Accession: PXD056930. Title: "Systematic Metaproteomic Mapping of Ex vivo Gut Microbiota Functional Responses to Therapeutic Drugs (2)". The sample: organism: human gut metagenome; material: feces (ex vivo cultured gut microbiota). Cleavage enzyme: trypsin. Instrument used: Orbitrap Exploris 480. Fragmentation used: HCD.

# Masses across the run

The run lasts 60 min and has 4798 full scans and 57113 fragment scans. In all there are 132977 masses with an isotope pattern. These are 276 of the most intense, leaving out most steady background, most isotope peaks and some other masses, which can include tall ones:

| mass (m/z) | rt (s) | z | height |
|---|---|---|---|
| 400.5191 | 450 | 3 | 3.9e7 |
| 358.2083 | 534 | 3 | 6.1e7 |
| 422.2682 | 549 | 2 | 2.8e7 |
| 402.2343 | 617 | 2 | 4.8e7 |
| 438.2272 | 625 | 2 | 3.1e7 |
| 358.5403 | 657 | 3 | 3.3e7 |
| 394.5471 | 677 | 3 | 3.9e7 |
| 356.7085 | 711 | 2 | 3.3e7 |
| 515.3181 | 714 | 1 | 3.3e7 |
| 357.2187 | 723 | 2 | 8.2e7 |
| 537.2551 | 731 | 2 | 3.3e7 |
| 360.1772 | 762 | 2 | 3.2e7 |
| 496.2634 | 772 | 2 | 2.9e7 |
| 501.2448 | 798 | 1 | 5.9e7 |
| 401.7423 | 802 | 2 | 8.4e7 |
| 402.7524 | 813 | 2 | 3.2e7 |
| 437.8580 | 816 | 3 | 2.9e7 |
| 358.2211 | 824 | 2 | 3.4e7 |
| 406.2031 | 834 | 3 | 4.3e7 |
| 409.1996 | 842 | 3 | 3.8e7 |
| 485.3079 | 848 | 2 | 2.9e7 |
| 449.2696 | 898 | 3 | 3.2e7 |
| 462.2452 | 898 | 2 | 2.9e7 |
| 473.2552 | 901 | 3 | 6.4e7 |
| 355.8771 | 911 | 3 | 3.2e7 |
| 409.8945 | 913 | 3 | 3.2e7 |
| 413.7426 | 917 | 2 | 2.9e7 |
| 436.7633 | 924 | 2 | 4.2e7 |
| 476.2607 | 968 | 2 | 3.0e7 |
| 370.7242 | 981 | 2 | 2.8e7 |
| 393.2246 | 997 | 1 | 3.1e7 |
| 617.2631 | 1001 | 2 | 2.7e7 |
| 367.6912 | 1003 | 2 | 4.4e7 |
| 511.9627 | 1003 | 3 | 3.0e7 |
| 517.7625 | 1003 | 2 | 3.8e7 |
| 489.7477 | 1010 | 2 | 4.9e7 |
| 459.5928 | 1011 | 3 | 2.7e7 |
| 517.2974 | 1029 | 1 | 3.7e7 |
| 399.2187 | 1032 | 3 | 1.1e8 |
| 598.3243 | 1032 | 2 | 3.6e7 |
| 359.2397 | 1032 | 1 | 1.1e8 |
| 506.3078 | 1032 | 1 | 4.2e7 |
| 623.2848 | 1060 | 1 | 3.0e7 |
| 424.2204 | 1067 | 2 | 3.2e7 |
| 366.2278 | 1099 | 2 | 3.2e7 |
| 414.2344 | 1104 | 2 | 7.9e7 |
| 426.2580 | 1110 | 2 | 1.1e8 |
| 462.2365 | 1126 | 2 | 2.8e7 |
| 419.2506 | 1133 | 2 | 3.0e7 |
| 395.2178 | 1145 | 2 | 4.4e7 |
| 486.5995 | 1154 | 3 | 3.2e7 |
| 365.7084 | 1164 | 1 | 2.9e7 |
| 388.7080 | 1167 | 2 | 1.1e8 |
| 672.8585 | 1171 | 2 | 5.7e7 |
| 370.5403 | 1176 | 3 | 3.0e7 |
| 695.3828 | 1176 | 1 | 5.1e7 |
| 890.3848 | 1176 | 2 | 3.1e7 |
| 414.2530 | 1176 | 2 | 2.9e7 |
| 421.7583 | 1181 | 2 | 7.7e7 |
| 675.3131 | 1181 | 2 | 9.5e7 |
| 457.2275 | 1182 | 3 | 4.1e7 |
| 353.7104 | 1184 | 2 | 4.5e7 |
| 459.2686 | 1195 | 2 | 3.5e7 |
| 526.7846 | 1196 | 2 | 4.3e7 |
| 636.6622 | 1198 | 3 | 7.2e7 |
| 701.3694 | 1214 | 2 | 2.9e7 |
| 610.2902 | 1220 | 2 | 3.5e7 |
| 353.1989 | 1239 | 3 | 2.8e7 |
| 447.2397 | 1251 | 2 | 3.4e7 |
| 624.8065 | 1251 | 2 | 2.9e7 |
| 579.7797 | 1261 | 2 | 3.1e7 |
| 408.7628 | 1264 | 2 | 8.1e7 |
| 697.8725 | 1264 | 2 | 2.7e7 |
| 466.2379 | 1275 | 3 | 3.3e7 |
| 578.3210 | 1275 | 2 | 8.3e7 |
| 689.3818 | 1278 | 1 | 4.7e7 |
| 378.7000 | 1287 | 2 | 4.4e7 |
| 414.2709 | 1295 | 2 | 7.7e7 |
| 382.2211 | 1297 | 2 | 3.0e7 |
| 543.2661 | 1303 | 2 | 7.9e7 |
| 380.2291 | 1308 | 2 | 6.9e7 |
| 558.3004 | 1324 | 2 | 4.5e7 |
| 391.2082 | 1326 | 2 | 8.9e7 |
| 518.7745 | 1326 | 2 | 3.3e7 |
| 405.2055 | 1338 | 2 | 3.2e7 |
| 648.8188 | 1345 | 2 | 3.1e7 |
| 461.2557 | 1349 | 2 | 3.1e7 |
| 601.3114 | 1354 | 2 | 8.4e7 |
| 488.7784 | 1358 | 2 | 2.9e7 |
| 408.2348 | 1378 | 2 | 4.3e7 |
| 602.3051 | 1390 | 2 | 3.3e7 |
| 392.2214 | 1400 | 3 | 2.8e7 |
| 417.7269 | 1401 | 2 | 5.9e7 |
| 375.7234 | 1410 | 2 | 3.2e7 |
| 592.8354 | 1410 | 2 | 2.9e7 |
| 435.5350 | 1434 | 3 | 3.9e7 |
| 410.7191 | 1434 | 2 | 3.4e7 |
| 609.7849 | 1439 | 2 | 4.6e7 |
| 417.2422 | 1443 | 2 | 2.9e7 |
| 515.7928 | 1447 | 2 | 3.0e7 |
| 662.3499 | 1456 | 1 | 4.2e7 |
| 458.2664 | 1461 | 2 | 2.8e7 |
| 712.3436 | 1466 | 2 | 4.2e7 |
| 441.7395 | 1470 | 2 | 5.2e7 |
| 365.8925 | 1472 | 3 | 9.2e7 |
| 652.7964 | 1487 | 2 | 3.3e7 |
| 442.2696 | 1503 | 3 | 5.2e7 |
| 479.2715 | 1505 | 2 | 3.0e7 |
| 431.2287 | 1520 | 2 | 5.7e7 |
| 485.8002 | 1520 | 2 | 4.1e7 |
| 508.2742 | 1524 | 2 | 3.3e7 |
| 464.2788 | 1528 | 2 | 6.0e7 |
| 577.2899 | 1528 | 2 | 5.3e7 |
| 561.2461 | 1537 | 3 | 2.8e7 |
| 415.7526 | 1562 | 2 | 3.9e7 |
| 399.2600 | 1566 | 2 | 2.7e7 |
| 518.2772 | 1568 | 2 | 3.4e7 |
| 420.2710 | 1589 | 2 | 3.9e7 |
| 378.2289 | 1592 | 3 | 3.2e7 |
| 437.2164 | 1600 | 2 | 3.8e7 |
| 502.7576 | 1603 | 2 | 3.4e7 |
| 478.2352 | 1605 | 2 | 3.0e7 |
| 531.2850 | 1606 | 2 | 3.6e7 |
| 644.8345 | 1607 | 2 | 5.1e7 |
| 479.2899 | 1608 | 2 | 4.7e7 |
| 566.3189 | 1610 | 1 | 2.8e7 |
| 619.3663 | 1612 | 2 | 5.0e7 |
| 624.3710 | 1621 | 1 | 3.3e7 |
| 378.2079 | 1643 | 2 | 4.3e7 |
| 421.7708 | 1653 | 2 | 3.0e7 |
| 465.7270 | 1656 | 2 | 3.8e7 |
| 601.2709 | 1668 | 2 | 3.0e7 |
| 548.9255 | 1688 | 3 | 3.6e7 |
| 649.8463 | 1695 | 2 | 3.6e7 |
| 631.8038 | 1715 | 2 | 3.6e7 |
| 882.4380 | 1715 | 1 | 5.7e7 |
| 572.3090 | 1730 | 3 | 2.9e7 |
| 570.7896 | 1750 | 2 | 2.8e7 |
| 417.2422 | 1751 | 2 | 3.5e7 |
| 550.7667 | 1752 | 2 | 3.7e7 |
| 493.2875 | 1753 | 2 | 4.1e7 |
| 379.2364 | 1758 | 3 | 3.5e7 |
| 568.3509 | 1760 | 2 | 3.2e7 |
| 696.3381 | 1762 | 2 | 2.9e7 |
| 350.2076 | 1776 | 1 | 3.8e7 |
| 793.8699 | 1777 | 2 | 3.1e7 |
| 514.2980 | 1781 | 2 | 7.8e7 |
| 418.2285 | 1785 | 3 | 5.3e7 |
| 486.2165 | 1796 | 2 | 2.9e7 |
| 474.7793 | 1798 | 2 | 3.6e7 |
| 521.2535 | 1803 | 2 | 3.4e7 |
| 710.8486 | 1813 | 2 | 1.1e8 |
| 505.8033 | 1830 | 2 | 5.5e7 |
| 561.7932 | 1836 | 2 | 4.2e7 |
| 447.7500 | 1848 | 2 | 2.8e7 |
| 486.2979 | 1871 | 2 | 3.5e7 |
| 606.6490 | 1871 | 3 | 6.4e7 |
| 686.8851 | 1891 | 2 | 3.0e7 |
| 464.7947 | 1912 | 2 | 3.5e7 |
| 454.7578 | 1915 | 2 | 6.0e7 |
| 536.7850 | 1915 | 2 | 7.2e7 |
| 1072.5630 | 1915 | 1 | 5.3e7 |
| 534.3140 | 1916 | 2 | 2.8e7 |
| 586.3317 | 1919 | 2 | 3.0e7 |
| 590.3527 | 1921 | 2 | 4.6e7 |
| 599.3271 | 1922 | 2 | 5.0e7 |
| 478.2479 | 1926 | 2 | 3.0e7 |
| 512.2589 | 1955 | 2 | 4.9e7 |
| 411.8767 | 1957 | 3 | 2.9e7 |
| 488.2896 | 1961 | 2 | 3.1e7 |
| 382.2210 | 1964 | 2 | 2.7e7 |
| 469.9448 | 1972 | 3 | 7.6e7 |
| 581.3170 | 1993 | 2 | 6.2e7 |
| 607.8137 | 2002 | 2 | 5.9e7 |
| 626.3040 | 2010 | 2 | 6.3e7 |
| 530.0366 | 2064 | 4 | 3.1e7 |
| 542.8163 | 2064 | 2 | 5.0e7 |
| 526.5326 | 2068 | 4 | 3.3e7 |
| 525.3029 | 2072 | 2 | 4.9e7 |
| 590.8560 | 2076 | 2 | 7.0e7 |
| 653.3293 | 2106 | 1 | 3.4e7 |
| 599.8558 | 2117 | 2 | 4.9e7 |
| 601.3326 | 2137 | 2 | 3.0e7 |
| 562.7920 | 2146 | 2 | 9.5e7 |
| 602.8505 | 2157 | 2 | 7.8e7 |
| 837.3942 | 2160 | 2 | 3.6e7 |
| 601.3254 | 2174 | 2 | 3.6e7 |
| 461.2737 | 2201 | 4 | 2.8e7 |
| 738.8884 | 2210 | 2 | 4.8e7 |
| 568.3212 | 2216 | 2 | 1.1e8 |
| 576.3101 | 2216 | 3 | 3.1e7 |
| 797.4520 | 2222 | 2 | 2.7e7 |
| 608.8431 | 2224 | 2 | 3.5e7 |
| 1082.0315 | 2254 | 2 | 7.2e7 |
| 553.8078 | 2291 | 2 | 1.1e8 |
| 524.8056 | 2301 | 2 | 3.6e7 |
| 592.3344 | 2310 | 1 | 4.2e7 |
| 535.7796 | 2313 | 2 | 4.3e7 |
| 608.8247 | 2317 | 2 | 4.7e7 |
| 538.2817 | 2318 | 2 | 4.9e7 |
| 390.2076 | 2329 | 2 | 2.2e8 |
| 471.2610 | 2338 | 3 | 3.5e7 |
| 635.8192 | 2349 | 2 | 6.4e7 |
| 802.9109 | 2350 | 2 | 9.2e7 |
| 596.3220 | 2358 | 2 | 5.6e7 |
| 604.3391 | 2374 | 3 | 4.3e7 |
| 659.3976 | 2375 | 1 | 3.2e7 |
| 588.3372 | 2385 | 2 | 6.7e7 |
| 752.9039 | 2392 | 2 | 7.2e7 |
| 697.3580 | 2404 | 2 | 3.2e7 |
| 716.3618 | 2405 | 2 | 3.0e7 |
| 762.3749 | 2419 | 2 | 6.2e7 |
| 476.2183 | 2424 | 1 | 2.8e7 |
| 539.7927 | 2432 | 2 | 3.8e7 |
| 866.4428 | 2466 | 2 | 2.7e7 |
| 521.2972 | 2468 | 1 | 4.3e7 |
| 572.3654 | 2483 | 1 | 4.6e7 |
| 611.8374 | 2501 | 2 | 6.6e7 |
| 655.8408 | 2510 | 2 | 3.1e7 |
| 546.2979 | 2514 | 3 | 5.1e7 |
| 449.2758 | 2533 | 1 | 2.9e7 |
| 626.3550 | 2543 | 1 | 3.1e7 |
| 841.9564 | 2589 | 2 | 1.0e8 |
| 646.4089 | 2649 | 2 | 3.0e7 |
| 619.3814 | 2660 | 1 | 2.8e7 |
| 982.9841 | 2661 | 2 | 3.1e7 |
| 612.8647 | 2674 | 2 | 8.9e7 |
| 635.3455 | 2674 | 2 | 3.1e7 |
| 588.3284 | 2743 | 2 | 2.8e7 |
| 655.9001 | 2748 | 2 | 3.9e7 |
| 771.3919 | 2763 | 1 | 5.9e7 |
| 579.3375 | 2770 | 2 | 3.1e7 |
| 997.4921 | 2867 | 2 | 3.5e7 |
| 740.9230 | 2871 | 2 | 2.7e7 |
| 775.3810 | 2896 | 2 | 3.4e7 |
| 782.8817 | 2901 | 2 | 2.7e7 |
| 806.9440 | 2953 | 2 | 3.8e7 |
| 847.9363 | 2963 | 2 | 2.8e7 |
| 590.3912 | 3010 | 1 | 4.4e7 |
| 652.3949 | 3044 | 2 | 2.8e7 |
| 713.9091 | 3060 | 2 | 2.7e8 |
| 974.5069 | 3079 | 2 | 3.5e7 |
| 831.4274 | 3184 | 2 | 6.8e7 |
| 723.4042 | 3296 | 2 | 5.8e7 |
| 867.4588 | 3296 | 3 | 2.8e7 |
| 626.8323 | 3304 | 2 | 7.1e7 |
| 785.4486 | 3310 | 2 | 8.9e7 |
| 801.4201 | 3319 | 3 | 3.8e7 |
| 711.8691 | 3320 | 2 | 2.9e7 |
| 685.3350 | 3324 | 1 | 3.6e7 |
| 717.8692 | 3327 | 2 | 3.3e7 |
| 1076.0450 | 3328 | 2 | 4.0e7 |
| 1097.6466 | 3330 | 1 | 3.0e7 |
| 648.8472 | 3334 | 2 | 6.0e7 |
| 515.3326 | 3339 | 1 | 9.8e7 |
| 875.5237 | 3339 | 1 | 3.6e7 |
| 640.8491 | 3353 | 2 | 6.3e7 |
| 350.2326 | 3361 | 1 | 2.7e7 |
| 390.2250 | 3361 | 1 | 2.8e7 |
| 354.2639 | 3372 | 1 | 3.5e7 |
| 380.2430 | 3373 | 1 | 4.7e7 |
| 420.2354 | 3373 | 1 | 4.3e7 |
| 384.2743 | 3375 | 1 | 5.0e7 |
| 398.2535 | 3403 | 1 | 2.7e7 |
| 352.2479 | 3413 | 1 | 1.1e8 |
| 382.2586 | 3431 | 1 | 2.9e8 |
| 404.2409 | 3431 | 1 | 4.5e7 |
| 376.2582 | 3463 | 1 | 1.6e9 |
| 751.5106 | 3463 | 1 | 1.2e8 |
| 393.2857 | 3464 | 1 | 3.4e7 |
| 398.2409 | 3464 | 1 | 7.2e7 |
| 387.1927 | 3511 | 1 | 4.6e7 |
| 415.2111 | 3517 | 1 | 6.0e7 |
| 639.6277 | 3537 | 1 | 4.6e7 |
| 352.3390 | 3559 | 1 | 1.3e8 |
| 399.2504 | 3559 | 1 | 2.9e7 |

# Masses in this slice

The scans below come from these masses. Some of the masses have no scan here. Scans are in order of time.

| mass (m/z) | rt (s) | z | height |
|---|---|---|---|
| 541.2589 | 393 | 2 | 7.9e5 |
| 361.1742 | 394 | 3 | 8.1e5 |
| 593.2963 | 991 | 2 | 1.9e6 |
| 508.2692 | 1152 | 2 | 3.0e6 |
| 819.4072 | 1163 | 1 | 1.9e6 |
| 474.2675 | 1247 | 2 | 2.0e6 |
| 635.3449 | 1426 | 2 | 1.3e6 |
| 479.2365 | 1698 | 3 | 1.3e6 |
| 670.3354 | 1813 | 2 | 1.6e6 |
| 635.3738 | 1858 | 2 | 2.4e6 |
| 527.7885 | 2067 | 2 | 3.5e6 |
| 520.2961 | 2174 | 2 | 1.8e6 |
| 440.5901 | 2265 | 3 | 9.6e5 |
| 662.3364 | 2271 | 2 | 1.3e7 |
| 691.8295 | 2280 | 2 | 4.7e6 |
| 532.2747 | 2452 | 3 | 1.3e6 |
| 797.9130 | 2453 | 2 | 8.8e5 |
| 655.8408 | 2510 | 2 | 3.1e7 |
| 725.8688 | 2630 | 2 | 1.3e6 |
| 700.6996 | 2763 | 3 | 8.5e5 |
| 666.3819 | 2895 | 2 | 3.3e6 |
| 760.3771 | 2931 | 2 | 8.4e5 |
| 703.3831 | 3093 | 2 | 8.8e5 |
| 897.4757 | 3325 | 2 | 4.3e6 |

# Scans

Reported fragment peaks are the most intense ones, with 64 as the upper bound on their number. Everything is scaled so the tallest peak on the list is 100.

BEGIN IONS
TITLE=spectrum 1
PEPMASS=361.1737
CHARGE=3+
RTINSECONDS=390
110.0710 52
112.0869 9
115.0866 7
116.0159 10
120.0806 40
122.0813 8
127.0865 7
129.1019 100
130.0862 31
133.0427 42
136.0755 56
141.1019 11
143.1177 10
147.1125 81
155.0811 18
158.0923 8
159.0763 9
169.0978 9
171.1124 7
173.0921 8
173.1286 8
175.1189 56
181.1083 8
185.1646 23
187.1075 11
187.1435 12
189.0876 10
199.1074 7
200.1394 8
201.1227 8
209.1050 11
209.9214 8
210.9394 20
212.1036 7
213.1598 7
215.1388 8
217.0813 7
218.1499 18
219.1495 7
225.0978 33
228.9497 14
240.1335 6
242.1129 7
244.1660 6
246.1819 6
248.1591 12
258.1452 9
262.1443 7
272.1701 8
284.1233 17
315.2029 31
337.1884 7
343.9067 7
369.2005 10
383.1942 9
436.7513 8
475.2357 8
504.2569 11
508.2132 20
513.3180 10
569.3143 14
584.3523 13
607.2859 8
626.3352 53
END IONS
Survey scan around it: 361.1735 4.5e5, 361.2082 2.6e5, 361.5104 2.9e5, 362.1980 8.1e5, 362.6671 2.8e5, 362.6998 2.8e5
Proposed peptides: {"SHPGEVC[Carbamidomethyl]PAK": 0.99}
Fragment matches:
- 147.11: y1
- 218.15: y2
- 315.20: y3
- 475.24: y4
- 225.10: b2
- 508.21: b5
- 607.29: b6
- 129.10: y1-H2O
- 130.09: y1-NH3
- 200.14: y2-H2O
- 201.12: y2-NH3
- 284.12: int. PGE
- 383.19: int. PGEV
- 110.07: H immonium
- 133.04: C(cam) immonium

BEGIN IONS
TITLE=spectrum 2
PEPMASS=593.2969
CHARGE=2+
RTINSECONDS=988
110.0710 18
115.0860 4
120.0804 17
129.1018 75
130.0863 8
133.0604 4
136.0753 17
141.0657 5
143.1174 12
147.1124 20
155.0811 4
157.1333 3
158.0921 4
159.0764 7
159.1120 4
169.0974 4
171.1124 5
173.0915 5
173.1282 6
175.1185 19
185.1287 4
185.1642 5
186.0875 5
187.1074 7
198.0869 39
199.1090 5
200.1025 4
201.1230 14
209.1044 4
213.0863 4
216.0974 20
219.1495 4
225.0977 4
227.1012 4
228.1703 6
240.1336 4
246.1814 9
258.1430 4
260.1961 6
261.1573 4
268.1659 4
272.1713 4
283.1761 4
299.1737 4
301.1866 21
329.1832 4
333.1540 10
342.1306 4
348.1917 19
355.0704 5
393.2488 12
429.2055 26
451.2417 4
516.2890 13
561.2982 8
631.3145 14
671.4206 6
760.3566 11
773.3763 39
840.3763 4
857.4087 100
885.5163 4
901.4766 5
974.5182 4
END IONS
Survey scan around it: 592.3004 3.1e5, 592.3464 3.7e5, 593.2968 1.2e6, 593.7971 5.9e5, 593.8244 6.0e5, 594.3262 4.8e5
Proposed peptides: {"ASGLPEDAQAAR": 0.99}
Fragment matches:
- 175.12: y1
- 516.29: y5
- 631.31: y6
- 760.36: y7
- 857.41: y8
- 429.21: y8^2
- 159.08: b2
- 216.10: b3
- 329.18: b4
- 158.09: y1-NH3
- 840.38: y8-NH3
- 141.07: b2-H2O
- 198.09: b3-H2O
- 301.19: a4
- 240.13: int. SGL-H2O
- 258.14: int. SGL
- 268.17: int. GLP
- 342.13: int. PED

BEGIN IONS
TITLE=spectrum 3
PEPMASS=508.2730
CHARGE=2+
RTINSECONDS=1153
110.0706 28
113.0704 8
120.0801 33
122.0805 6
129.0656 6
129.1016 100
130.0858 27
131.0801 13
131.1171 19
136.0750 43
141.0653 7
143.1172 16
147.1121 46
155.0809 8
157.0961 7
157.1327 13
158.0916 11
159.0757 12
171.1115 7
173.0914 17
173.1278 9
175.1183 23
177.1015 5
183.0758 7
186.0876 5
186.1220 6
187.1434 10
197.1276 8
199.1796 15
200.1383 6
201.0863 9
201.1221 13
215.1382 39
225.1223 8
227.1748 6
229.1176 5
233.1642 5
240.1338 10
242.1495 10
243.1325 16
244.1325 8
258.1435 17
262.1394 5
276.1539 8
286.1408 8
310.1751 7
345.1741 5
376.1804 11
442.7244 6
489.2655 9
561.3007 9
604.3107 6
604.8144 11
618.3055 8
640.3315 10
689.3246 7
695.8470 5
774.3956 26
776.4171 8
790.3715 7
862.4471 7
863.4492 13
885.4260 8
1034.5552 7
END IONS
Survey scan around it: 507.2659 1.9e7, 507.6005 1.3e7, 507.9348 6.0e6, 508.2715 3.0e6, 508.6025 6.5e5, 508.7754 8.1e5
Proposed peptides: {"LQGVEINDK": 0.95}
Fragment matches:
- 147.11: y1
- 262.14: y2
- 376.18: y3
- 489.27: y4
- 618.31: y5
- 774.40: y7
- 242.15: b2
- 129.10: y1-H2O
- 130.09: y1-NH3
- 885.43: y8-NH3
- 442.72: y8-H2O^2
- 225.12: b2-NH3
- 286.14: int. GVE

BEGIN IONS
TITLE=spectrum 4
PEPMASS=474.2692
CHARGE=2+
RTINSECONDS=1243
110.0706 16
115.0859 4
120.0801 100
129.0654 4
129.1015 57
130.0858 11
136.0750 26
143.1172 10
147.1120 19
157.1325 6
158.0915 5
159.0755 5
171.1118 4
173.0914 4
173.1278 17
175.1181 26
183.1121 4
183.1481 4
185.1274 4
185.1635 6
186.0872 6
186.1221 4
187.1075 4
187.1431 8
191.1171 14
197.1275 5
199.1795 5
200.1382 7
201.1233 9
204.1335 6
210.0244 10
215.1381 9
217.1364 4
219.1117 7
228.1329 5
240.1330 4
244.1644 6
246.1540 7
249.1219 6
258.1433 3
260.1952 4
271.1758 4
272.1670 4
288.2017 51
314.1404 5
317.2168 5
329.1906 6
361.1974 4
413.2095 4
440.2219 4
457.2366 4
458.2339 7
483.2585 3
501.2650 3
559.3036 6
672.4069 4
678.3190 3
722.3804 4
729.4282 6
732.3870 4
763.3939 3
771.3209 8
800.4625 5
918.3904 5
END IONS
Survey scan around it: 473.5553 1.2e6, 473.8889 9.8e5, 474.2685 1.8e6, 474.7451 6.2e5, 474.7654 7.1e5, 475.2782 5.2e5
Proposed peptides: {"FANAQVLGK": 0.75}
Fragment matches:
- 147.11: y1
- 204.13: y2
- 317.22: y3
- 729.43: y7
- 800.46: y8
- 219.11: b2
- 129.10: y1-H2O
- 130.09: y1-NH3
- 186.12: y2-H2O
- 187.11: y2-NH3
- 191.12: a2
- 413.21: int. NAQV
- 120.08: F immonium

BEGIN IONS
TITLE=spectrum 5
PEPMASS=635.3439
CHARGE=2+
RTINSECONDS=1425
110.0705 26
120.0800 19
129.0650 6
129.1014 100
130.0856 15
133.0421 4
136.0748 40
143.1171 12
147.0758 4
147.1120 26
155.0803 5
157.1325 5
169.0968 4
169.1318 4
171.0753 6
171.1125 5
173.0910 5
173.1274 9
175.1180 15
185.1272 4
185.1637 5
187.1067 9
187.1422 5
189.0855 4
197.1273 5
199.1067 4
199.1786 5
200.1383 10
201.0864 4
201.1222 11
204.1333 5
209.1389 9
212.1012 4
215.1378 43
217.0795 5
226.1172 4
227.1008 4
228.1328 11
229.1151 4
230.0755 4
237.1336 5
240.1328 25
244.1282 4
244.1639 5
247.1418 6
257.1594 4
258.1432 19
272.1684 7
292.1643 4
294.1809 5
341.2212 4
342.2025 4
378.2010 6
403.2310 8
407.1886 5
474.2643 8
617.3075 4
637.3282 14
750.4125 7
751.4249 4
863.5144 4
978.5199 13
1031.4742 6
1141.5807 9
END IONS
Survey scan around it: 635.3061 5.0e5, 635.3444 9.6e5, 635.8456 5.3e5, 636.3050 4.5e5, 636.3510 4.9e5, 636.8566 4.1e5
Proposed peptides: {"KYDIIYAGAQK": 0.99}
Fragment matches:
- 147.11: y1
- 403.23: y4
- 474.26: y5
- 637.33: y6
- 750.41: y7
- 978.52: y9
- 1141.58: y10
- 292.16: b2
- 407.19: b3
- 129.10: y1-H2O
- 130.09: y1-NH3
- 257.16: y2-H2O
- 258.14: y2-NH3
- 342.20: int. DII
- 136.07: Y immonium

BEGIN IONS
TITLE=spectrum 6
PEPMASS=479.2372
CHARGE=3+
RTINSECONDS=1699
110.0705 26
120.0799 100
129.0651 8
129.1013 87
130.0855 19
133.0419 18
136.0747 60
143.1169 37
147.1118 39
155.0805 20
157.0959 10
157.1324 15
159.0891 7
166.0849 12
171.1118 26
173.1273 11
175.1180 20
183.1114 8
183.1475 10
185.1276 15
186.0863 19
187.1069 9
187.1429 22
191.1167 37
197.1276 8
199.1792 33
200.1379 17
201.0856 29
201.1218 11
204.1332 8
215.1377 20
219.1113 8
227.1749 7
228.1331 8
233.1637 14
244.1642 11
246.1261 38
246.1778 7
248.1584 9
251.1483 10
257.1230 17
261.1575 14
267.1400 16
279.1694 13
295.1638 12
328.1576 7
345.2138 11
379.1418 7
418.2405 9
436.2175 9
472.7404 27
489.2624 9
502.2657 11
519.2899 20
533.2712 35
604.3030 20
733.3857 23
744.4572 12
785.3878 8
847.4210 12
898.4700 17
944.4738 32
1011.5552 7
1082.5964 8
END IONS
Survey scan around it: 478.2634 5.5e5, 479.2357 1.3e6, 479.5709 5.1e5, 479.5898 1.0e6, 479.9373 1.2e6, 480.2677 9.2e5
Proposed peptides: {"AFC[Carbamidomethyl]IPGSVADDRK": 0.99}
Fragment matches:
- 147.11: y1
- 418.24: y3
- 533.27: y4
- 267.14: y4^2
- 604.30: y5
- 847.42: y8
- 944.47: y9
- 472.74: y9^2
- 219.11: b2
- 379.14: b3
- 129.10: y1-H2O
- 130.09: y1-NH3
- 191.12: a2
- 120.08: F immonium
- 133.04: C(cam) immonium

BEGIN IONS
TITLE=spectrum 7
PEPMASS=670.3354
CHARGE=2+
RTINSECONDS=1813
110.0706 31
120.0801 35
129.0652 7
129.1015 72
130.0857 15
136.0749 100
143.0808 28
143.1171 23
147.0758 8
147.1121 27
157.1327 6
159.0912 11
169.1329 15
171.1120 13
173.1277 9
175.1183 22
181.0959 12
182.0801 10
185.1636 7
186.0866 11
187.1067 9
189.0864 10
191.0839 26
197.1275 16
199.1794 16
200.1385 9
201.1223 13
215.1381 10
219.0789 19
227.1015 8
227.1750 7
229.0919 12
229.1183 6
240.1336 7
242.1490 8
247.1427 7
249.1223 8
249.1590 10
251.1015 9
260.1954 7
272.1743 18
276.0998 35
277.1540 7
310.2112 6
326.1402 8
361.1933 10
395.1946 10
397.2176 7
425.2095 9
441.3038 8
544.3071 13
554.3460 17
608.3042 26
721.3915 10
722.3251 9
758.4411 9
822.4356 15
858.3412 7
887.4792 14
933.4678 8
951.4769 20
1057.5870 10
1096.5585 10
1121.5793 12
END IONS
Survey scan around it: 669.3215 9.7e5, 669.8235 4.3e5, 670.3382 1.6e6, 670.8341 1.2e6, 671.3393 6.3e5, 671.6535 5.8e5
Proposed peptides: {"SMGIETLGGVM[Oxidation]TK": 0.99}
Fragment matches:
- 147.11: y1
- 395.19: y3
- 608.30: y6
- 721.39: y7
- 361.19: y7^2
- 822.44: y8
- 951.48: y9
- 1121.58: y11
- 219.08: b2
- 276.10: b3
- 129.10: y1-H2O
- 130.09: y1-NH3
- 544.31: y6-CH4SO
- 758.44: y8-CH4SO
- 887.48: y9-CH4SO
- 933.47: y9-H2O
- 1057.59: y11-CH4SO
- 191.08: a2

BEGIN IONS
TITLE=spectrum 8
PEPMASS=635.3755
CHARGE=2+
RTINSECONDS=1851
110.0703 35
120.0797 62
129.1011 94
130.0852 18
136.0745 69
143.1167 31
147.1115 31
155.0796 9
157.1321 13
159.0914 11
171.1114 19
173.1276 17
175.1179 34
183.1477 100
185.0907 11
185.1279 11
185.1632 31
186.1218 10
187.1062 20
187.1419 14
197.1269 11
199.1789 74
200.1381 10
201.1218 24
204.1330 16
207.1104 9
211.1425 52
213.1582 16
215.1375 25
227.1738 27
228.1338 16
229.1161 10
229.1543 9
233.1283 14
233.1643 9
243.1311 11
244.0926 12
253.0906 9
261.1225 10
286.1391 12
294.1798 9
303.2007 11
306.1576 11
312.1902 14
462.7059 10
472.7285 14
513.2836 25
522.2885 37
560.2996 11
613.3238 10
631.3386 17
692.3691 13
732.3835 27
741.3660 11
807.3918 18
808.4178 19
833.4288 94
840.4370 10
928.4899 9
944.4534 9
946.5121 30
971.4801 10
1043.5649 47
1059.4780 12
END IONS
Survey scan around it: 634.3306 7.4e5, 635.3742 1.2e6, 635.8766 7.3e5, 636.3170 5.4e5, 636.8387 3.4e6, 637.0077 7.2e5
Proposed peptides: {"LIPLTTAEQVGK": 0.99}
Fragment matches:
- 147.11: y1
- 204.13: y2
- 303.20: y3
- 560.30: y5
- 631.34: y6
- 732.38: y7
- 833.43: y8
- 946.51: y9
- 1043.56: y10
- 522.29: y10^2
- 227.17: b2
- 129.10: y1-H2O
- 130.09: y1-NH3
- 186.12: y2-H2O
- 187.11: y2-NH3
- 613.32: y6-H2O
- 513.28: y10-H2O^2
- 199.18: a2
- 294.18: int. PLT-H2O
- 312.19: int. PLT

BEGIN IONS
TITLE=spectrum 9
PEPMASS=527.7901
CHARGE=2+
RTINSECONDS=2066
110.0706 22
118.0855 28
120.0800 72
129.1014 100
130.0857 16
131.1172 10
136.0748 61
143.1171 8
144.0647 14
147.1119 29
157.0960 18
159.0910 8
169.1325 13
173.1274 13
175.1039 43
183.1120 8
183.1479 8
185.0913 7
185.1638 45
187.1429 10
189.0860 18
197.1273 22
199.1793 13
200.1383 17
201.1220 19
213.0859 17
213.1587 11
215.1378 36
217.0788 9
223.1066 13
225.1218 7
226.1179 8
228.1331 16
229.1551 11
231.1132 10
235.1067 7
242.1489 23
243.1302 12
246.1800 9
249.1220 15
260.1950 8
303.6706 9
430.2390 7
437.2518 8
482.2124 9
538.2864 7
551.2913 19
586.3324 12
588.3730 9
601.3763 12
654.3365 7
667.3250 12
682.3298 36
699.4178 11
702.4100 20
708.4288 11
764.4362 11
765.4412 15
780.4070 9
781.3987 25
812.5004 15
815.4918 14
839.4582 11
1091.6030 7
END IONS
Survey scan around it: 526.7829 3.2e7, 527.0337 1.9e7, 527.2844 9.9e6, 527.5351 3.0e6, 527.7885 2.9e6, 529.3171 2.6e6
Proposed peptides: {"SLVHNMVVGV": 0.99}
Fragment matches:
- 118.09: y1
- 175.10: y2
- 201.12: b2
- 437.25: b4
- 551.29: b5
- 682.33: b6
- 781.40: b7
- 157.10: y2-H2O
- 183.11: b2-H2O
- 173.13: a2
- 654.34: a6
- 110.07: H immonium

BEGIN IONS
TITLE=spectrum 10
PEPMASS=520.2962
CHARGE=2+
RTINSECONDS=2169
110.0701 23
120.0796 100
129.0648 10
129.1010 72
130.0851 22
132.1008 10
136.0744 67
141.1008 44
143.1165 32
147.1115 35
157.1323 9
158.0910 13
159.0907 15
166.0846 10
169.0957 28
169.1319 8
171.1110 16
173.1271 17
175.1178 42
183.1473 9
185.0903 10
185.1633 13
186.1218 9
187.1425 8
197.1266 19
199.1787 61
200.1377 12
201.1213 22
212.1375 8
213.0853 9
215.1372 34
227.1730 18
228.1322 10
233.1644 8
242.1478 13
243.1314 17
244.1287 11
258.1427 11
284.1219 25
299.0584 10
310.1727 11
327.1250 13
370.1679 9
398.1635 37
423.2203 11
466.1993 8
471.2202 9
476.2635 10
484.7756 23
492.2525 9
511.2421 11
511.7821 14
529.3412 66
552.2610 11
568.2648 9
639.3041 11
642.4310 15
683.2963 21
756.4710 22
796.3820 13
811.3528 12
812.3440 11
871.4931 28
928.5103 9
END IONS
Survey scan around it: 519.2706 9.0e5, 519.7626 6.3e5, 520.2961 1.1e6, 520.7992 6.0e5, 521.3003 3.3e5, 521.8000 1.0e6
Proposed peptides: {"NAPDLGIAIR": 0.45}
Fragment matches:
- 175.12: y1
- 529.34: y5
- 642.43: y6
- 398.16: b4
- 511.24: b5
- 568.26: b6
- 158.09: a2
- 370.17: a4
- 511.78: prec-NH3^2

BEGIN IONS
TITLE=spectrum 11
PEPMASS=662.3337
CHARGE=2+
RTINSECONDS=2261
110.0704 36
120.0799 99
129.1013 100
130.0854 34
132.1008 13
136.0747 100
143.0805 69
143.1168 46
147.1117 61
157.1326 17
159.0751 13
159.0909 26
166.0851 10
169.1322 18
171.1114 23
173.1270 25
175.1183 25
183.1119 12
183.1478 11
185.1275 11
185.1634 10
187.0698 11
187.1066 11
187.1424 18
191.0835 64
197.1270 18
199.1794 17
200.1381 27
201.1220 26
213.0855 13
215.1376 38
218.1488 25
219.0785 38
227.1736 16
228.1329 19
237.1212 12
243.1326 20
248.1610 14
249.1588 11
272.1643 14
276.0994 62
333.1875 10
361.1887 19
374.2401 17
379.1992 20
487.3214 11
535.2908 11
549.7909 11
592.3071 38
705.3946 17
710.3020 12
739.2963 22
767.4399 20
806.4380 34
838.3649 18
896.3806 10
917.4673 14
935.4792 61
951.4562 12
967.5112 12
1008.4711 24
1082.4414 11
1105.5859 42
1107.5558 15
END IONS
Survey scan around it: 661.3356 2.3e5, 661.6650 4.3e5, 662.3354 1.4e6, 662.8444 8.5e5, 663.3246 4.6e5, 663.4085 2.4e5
Relative to scan 7, the neutral mass is about 16.00 Da lighter. Recurring here: that scan's b2, b3 and y1. Shifted by that mass: scan 7's y3 to 379.20, y6 to 592.31, y7 to 705.39, y8 to 806.44, y9 to 935.48.
Proposed peptides: {"SMGIETLGGVMTK": 0.99}
Fragment matches:
- 147.11: y1
- 248.16: y2
- 379.20: y3
- 535.29: y5
- 592.31: y6
- 705.39: y7
- 806.44: y8
- 935.48: y9
- 1105.59: y11
- 219.08: b2
- 276.10: b3
- 129.10: y1-H2O
- 130.09: y1-NH3
- 361.19: y3-H2O
- 917.47: y9-H2O
- 191.08: a2
- 228.13: int. LGG

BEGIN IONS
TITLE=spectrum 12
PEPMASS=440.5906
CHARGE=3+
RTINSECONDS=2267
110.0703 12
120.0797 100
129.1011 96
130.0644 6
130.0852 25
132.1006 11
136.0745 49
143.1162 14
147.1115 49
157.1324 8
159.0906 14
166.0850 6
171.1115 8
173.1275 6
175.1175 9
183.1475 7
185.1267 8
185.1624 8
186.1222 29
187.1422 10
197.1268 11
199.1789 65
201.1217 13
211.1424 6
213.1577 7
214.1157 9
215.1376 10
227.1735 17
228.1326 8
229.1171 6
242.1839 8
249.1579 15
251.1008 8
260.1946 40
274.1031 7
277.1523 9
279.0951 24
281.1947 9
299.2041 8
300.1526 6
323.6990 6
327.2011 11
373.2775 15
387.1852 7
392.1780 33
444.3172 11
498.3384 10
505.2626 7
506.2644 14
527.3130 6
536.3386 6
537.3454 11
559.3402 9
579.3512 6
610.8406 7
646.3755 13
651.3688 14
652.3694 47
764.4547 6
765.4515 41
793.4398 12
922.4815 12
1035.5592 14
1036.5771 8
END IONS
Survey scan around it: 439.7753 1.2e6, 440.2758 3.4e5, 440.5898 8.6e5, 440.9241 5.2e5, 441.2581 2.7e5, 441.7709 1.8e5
Proposed peptides: {"VGKLEFSDALLK": 0.99}
Fragment matches:
- 147.11: y1
- 260.19: y2
- 373.28: y3
- 187.14: y3^2
- 444.32: y4
- 559.34: y5
- 646.38: y6
- 793.44: y7
- 922.48: y8
- 1035.56: y9
- 610.84: y11^2
- 527.31: b5
- 130.09: y1-NH3
- 242.18: y2-H2O
- 129.10: a2
- 274.10: int. SDA
- 299.20: int. GKL
- 300.15: int. DAL
- 387.19: int. SDAL
- 120.08: F immonium

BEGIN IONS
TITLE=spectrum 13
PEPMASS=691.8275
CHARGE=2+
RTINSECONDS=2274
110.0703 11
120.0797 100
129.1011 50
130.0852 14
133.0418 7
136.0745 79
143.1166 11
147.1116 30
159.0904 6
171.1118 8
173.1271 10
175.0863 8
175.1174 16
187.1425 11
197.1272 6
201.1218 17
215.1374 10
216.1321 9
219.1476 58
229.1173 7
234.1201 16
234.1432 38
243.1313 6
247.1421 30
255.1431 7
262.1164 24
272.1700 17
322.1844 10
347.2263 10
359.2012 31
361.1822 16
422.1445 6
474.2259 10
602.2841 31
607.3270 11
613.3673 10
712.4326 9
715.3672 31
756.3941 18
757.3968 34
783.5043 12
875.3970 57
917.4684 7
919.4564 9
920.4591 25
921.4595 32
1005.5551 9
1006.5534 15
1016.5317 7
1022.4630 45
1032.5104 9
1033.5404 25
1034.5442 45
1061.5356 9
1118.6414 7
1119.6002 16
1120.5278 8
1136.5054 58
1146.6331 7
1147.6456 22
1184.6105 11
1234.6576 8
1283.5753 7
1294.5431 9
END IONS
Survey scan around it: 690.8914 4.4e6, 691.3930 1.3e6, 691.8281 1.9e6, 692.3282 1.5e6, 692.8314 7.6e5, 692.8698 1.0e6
Proposed peptides: {"VFNFC[Carbamidomethyl]IQDSPR": 0.99}
Fragment matches:
- 175.12: y1
- 272.17: y2
- 359.20: y3
- 474.23: y4
- 602.28: y5
- 715.37: y6
- 875.40: y7
- 1022.46: y8
- 1136.51: y9
- 1283.58: y10
- 247.14: b2
- 361.18: b3
- 255.14: y2-NH3
- 219.15: a2
- 422.14: int. NFC[Carbamidomethyl]
- 120.08: F immonium
- 133.04: C(cam) immonium

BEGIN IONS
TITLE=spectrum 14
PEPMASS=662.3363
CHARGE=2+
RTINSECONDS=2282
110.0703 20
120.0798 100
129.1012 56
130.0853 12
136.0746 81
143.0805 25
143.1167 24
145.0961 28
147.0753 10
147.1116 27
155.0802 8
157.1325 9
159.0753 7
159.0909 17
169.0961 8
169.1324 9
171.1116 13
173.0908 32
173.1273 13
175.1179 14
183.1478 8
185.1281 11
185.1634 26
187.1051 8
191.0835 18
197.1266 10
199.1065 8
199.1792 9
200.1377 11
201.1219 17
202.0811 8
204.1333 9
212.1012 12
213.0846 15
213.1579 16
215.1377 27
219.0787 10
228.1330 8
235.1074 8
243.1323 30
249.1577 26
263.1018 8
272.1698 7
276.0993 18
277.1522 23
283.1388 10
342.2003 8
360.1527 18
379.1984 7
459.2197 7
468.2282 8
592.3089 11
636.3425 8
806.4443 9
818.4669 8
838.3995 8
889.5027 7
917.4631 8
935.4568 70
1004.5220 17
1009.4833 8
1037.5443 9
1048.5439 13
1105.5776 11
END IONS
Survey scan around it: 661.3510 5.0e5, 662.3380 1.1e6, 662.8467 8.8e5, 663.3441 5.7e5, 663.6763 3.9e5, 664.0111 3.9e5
The same precursor as scan 11 and at about the same time. Recurring here: that scan's b2, b3, y1, y3, y6, y8 and y11.
Proposed peptides: {"SMGIETLGGVMTK": 0.85}
Fragment matches:
- 147.11: y1
- 379.20: y3
- 592.31: y6
- 806.44: y8
- 1105.58: y11
- 219.08: b2
- 276.10: b3
- 129.10: y1-H2O
- 130.09: y1-NH3
- 917.46: y9-H2O
- 191.08: a2

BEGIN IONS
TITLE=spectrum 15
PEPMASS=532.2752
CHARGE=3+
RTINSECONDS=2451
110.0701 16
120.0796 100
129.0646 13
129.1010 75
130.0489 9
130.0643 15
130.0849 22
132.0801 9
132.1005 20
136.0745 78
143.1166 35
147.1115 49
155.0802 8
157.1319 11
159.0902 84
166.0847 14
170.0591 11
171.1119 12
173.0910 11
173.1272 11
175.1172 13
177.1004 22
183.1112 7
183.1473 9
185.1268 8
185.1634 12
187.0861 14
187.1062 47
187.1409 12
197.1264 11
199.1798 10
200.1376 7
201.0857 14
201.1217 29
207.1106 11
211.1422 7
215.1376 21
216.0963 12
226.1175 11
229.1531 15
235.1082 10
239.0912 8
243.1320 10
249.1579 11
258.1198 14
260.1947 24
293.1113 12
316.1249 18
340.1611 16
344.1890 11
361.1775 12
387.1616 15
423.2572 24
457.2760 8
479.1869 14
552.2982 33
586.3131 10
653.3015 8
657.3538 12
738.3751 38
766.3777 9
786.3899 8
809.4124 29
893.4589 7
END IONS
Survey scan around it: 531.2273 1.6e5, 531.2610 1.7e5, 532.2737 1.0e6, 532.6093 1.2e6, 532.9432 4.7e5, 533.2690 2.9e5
Proposed peptides: {"TNKIEAEAWEYIK": 0.99}
Fragment matches:
- 147.11: y1
- 260.19: y2
- 423.26: y3
- 552.30: y4
- 738.38: y5
- 809.41: y6
- 216.10: b2
- 344.19: b3
- 457.28: b4
- 586.31: b5
- 657.35: b6
- 786.39: b7
- 129.10: y1-H2O
- 130.08: y1-NH3
- 361.18: y5-NH3^2
- 387.16: int. EAW
- 479.19: int. WEY
- 136.07: Y immonium
- 159.09: W immonium

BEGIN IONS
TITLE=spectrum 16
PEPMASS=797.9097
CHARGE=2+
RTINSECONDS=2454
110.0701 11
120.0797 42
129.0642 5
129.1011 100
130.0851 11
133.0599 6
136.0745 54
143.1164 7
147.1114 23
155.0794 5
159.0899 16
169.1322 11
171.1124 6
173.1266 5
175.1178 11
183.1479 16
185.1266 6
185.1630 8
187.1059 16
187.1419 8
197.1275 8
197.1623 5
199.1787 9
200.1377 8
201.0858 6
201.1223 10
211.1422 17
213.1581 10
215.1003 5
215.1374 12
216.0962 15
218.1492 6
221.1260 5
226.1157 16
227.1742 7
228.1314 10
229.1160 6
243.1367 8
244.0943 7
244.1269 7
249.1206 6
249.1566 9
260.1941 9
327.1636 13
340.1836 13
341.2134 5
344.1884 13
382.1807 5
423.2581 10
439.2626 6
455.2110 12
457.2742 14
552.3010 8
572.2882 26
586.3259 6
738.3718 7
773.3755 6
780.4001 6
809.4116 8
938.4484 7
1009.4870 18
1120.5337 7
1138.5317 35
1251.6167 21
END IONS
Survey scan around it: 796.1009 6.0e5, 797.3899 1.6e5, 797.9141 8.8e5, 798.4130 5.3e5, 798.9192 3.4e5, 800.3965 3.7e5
The same neutral mass as scan 15, in a different charge state and at about the same time. Recurring here: that scan's b4, b5, y1, y2, y3, y4, y5 and y6.
Proposed peptides: {"TNKIEAEAWEYIK": 0.99}
Fragment matches:
- 147.11: y1
- 260.19: y2
- 423.26: y3
- 552.30: y4
- 738.37: y5
- 809.41: y6
- 938.45: y7
- 1009.49: y8
- 1138.53: y9
- 1251.62: y10
- 216.10: b2
- 344.19: b3
- 457.27: b4
- 586.33: b5
- 129.10: y1-H2O
- 130.09: y1-NH3
- 1120.53: y9-H2O
- 327.16: b3-NH3
- 439.26: b4-H2O
- 136.07: Y immonium
- 159.09: W immonium

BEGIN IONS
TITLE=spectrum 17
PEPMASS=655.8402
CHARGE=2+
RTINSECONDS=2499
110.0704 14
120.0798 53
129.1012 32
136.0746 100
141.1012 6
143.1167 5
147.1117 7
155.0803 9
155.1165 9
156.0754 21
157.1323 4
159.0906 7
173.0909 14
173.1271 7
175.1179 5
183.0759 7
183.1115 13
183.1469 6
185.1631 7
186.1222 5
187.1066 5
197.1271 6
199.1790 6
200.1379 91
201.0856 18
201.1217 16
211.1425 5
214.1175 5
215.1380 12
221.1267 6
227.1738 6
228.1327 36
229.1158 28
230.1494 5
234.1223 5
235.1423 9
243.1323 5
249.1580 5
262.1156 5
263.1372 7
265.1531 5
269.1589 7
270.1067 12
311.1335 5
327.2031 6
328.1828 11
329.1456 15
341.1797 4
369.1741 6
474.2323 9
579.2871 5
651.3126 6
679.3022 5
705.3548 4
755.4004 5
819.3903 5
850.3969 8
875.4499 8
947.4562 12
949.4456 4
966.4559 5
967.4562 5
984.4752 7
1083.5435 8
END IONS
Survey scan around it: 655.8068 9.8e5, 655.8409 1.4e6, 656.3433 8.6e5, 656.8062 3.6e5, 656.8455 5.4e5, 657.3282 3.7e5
Proposed peptides: {"NIVNDTKFNFV": 0.90}
Fragment matches:
- 265.15: y2
- 755.40: y6
- 984.48: y8
- 1083.54: y9
- 228.13: b2
- 327.20: b3
- 966.46: y8-H2O
- 967.46: y8-NH3
- 200.14: a2
- 329.15: int. VND
- 120.08: F immonium

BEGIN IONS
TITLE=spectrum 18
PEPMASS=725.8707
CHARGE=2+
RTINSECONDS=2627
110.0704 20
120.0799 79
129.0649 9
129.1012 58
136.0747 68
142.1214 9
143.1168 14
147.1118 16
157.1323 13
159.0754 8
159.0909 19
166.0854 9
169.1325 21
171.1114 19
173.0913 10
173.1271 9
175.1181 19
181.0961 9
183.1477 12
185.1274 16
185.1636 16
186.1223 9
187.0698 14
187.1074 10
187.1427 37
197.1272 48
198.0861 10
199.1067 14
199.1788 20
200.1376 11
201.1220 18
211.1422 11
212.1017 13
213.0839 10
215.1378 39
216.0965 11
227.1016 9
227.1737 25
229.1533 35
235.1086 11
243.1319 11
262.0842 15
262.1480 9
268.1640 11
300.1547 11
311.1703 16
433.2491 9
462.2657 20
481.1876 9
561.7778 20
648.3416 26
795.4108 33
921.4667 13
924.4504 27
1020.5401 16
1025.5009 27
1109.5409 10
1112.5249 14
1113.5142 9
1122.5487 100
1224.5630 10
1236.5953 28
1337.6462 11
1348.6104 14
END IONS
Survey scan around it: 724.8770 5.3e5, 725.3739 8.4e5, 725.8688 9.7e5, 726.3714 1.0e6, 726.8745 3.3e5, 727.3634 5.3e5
Proposed peptides: no reliable match

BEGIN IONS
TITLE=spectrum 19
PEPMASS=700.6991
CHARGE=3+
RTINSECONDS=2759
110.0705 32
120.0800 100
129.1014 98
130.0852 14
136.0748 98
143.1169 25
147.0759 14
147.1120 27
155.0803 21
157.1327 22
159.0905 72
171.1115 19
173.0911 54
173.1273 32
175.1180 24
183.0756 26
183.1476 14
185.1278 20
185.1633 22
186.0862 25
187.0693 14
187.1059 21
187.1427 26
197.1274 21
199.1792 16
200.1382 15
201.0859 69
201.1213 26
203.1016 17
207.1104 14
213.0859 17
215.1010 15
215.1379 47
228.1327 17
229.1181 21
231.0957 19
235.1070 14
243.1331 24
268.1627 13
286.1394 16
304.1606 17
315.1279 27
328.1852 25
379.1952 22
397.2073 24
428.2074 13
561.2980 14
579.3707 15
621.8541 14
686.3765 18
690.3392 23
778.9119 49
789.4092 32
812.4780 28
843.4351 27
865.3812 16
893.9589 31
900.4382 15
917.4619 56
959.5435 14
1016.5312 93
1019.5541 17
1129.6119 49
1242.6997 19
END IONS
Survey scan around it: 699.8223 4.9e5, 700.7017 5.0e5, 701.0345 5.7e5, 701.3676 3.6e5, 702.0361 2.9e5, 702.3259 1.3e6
Proposed peptides: {"EAITEGQELIVQVEKEER": 0.99}
Fragment matches:
- 175.12: y1
- 304.16: y2
- 561.30: y4
- 690.34: y5
- 789.41: y6
- 917.46: y7
- 1016.53: y8
- 1129.61: y9
- 1242.70: y10
- 621.85: y10^2
- 686.38: y11^2
- 778.91: y13^2
- 843.44: y14^2
- 893.96: y15^2
- 201.09: b2
- 900.44: y7-NH3
- 183.08: b2-H2O
- 397.21: b4-H2O
- 173.09: a2
- 315.13: int. EGQ

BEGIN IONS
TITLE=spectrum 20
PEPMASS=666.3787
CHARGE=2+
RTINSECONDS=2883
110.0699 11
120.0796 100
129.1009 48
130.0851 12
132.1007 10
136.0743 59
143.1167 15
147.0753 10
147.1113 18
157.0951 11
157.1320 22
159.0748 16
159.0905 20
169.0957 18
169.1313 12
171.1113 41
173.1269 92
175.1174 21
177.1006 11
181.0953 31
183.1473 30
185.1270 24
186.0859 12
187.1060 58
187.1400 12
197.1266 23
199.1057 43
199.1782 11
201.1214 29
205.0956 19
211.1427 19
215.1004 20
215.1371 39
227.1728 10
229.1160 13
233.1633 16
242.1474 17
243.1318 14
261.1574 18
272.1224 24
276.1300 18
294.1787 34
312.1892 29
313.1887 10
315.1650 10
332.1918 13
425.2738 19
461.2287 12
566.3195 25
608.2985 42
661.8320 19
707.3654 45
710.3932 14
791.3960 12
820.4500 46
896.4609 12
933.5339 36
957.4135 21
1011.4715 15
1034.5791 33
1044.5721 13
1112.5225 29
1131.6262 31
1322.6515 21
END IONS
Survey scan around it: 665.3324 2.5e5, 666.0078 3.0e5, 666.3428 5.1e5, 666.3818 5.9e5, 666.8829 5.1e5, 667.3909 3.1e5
Proposed peptides: {"SIPTLLVFEQGK": 0.99}
Fragment matches:
- 147.11: y1
- 332.19: y3
- 461.23: y4
- 608.30: y5
- 707.37: y6
- 820.45: y7
- 933.53: y8
- 1034.58: y9
- 1131.63: y10
- 566.32: y10^2
- 201.12: b2
- 129.10: y1-H2O
- 130.09: y1-NH3
- 187.11: y2-NH3
- 315.17: y3-NH3
- 173.13: a2
- 294.18: int. IPT-H2O
- 312.19: int. IPT
- 425.27: int. IPTL
- 120.08: F immonium

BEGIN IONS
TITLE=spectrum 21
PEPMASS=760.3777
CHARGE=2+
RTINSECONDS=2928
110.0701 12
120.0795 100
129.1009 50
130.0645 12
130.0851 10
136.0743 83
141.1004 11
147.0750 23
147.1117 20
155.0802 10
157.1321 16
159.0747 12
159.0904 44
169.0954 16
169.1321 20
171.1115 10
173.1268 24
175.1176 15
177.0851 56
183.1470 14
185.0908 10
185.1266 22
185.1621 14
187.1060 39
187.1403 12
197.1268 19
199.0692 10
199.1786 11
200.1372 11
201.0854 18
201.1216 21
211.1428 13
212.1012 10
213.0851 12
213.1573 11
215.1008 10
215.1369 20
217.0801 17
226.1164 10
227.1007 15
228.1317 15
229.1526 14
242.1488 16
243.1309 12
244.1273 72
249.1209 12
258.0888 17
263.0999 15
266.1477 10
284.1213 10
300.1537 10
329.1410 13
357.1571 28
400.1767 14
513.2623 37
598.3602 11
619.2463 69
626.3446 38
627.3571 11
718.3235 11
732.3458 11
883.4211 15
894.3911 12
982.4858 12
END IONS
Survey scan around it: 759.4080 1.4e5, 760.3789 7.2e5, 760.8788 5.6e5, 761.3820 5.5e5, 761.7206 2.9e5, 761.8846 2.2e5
Proposed peptides: {"IAAEQLPC[Carbamidomethyl]VFDVSA": 0.85}
Fragment matches:
- 177.09: y2
- 894.39: y8
- 185.13: b2
- 513.26: b5
- 626.34: b6
- 883.42: b8
- 982.49: b9
- 159.07: y2-H2O
- 157.13: a2
- 329.14: int. AEQ
- 357.16: int. PC[Carbamidomethyl]V
- 400.18: int. AAEQ
- 619.25: int. PC[Carbamidomethyl]VFD
- 120.08: F immonium

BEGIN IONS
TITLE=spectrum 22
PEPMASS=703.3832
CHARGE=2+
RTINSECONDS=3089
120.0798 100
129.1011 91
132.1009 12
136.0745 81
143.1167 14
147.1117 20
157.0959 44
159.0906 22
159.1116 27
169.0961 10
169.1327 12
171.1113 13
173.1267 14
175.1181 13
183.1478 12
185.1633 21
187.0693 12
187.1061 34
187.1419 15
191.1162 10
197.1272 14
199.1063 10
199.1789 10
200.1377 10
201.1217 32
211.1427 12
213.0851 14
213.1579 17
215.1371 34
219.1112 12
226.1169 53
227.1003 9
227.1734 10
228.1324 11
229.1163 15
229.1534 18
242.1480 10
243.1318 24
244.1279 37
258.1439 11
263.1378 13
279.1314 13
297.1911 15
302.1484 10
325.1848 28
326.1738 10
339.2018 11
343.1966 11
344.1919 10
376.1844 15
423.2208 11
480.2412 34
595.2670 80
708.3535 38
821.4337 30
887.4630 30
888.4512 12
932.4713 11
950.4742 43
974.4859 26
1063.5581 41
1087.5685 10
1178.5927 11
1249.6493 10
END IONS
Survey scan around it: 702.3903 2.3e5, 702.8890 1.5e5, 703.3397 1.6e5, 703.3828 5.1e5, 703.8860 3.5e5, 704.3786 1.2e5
Proposed peptides: {"GVSVLELIN[Deamidated]GFEK": 0.99}
Fragment matches:
- 147.11: y1
- 423.22: y3
- 480.24: y4
- 595.27: y5
- 708.35: y6
- 821.43: y7
- 950.47: y8
- 1063.56: y9
- 1249.65: y11
- 157.10: b2
- 244.13: b3
- 343.20: b4
- 258.14: y2-H2O
- 932.47: y8-H2O
- 226.12: b3-H2O
- 325.18: b4-H2O
- 129.10: a2
- 159.11: int. VS-CO
- 169.10: int. VS-H2O
- 185.16: int. VL-CO
- 187.11: int. VS
- 199.18: int. LI-CO
- 201.12: int. IN[Deamidated]-CO
- 213.16: int. VL
- 215.14: int. LE-CO
- 227.17: int. LI
- 229.12: int. IN[Deamidated]
- 243.13: int. LE
- 120.08: F immonium

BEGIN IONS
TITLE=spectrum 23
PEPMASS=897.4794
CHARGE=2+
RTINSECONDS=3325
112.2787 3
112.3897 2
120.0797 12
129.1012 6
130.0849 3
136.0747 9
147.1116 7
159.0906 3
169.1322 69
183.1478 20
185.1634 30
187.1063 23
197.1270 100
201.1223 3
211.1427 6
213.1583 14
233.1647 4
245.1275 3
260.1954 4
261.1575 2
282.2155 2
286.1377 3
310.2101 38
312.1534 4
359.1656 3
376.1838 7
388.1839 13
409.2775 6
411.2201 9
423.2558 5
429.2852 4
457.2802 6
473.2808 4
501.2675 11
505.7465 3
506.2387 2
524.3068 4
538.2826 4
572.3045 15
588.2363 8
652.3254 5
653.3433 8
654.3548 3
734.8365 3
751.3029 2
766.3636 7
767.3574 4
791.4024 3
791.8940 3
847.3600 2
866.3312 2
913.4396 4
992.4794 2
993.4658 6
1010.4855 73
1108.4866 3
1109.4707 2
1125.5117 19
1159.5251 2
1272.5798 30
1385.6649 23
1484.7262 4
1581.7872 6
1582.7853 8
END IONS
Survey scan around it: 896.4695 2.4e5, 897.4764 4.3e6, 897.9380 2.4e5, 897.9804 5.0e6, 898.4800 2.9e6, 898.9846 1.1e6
Proposed peptides: {"VIPVIFDPFNNDYLK": 0.99}
Fragment matches:
- 147.11: y1
- 260.20: y2
- 423.26: y3
- 538.28: y4
- 652.33: y5
- 766.36: y6
- 913.44: y7
- 1010.49: y8
- 505.75: y8^2
- 1125.51: y9
- 1272.58: y10
- 1385.66: y11
- 1484.73: y12
- 1581.79: y13
- 791.40: y13^2
- 213.16: b2
- 310.21: b3
- 409.28: b4
- 129.10: y1-H2O
- 130.08: y1-NH3
- 992.48: y8-H2O
- 993.47: y8-NH3
- 1108.49: y9-NH3
- 185.16: a2
- 282.22: a3
- 169.13: int. PV-CO
- 183.15: int. IP-CO
- 197.13: int. PV
- 211.14: int. IP
- 233.16: int. IF-CO
- 245.13: int. PF
- 261.16: int. IF
- 359.17: int. PFN
- 376.18: int. IFD
- 457.28: int. PVIF
- 572.30: int. PVIFD
- 588.24: int. PFNND
- 751.30: int. PFNNDY
- 120.08: F immonium
- 136.07: Y immonium
- 1582.79: y13+i

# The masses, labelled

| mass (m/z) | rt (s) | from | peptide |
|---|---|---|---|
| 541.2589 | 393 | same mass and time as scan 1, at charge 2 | SHPGEVC[Carbamidomethyl]PAK |
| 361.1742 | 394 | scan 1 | SHPGEVC[Carbamidomethyl]PAK |
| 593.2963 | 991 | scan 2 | ASGLPEDAQAAR |
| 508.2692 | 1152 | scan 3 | LQGVEINDK |
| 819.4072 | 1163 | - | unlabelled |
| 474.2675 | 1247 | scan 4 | FANAQVLGK (uncertain) |
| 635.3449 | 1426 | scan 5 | KYDIIYAGAQK |
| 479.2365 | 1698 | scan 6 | AFC[Carbamidomethyl]IPGSVADDRK |
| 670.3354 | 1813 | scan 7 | SMGIETLGGVM[Oxidation]TK |
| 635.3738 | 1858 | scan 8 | LIPLTTAEQVGK |
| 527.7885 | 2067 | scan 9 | SLVHNMVVGV |
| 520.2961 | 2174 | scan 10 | NAPDLGIAIR (only a guess) |
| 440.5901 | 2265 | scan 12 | VGKLEFSDALLK |
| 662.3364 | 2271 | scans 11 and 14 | SMGIETLGGVMTK |
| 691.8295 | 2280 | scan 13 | VFNFC[Carbamidomethyl]IQDSPR |
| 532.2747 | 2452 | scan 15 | TNKIEAEAWEYIK |
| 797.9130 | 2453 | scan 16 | TNKIEAEAWEYIK |
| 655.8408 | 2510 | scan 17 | NIVNDTKFNFV |
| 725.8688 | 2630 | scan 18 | unlabelled |
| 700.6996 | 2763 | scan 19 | EAITEGQELIVQVEKEER |
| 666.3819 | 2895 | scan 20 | SIPTLLVFEQGK |
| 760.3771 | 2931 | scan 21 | IAAEQLPC[Carbamidomethyl]VFDVSA |
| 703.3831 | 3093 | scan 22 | GVSVLELIN[Deamidated]GFEK |
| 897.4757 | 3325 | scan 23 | VIPVIFDPFNNDYLK |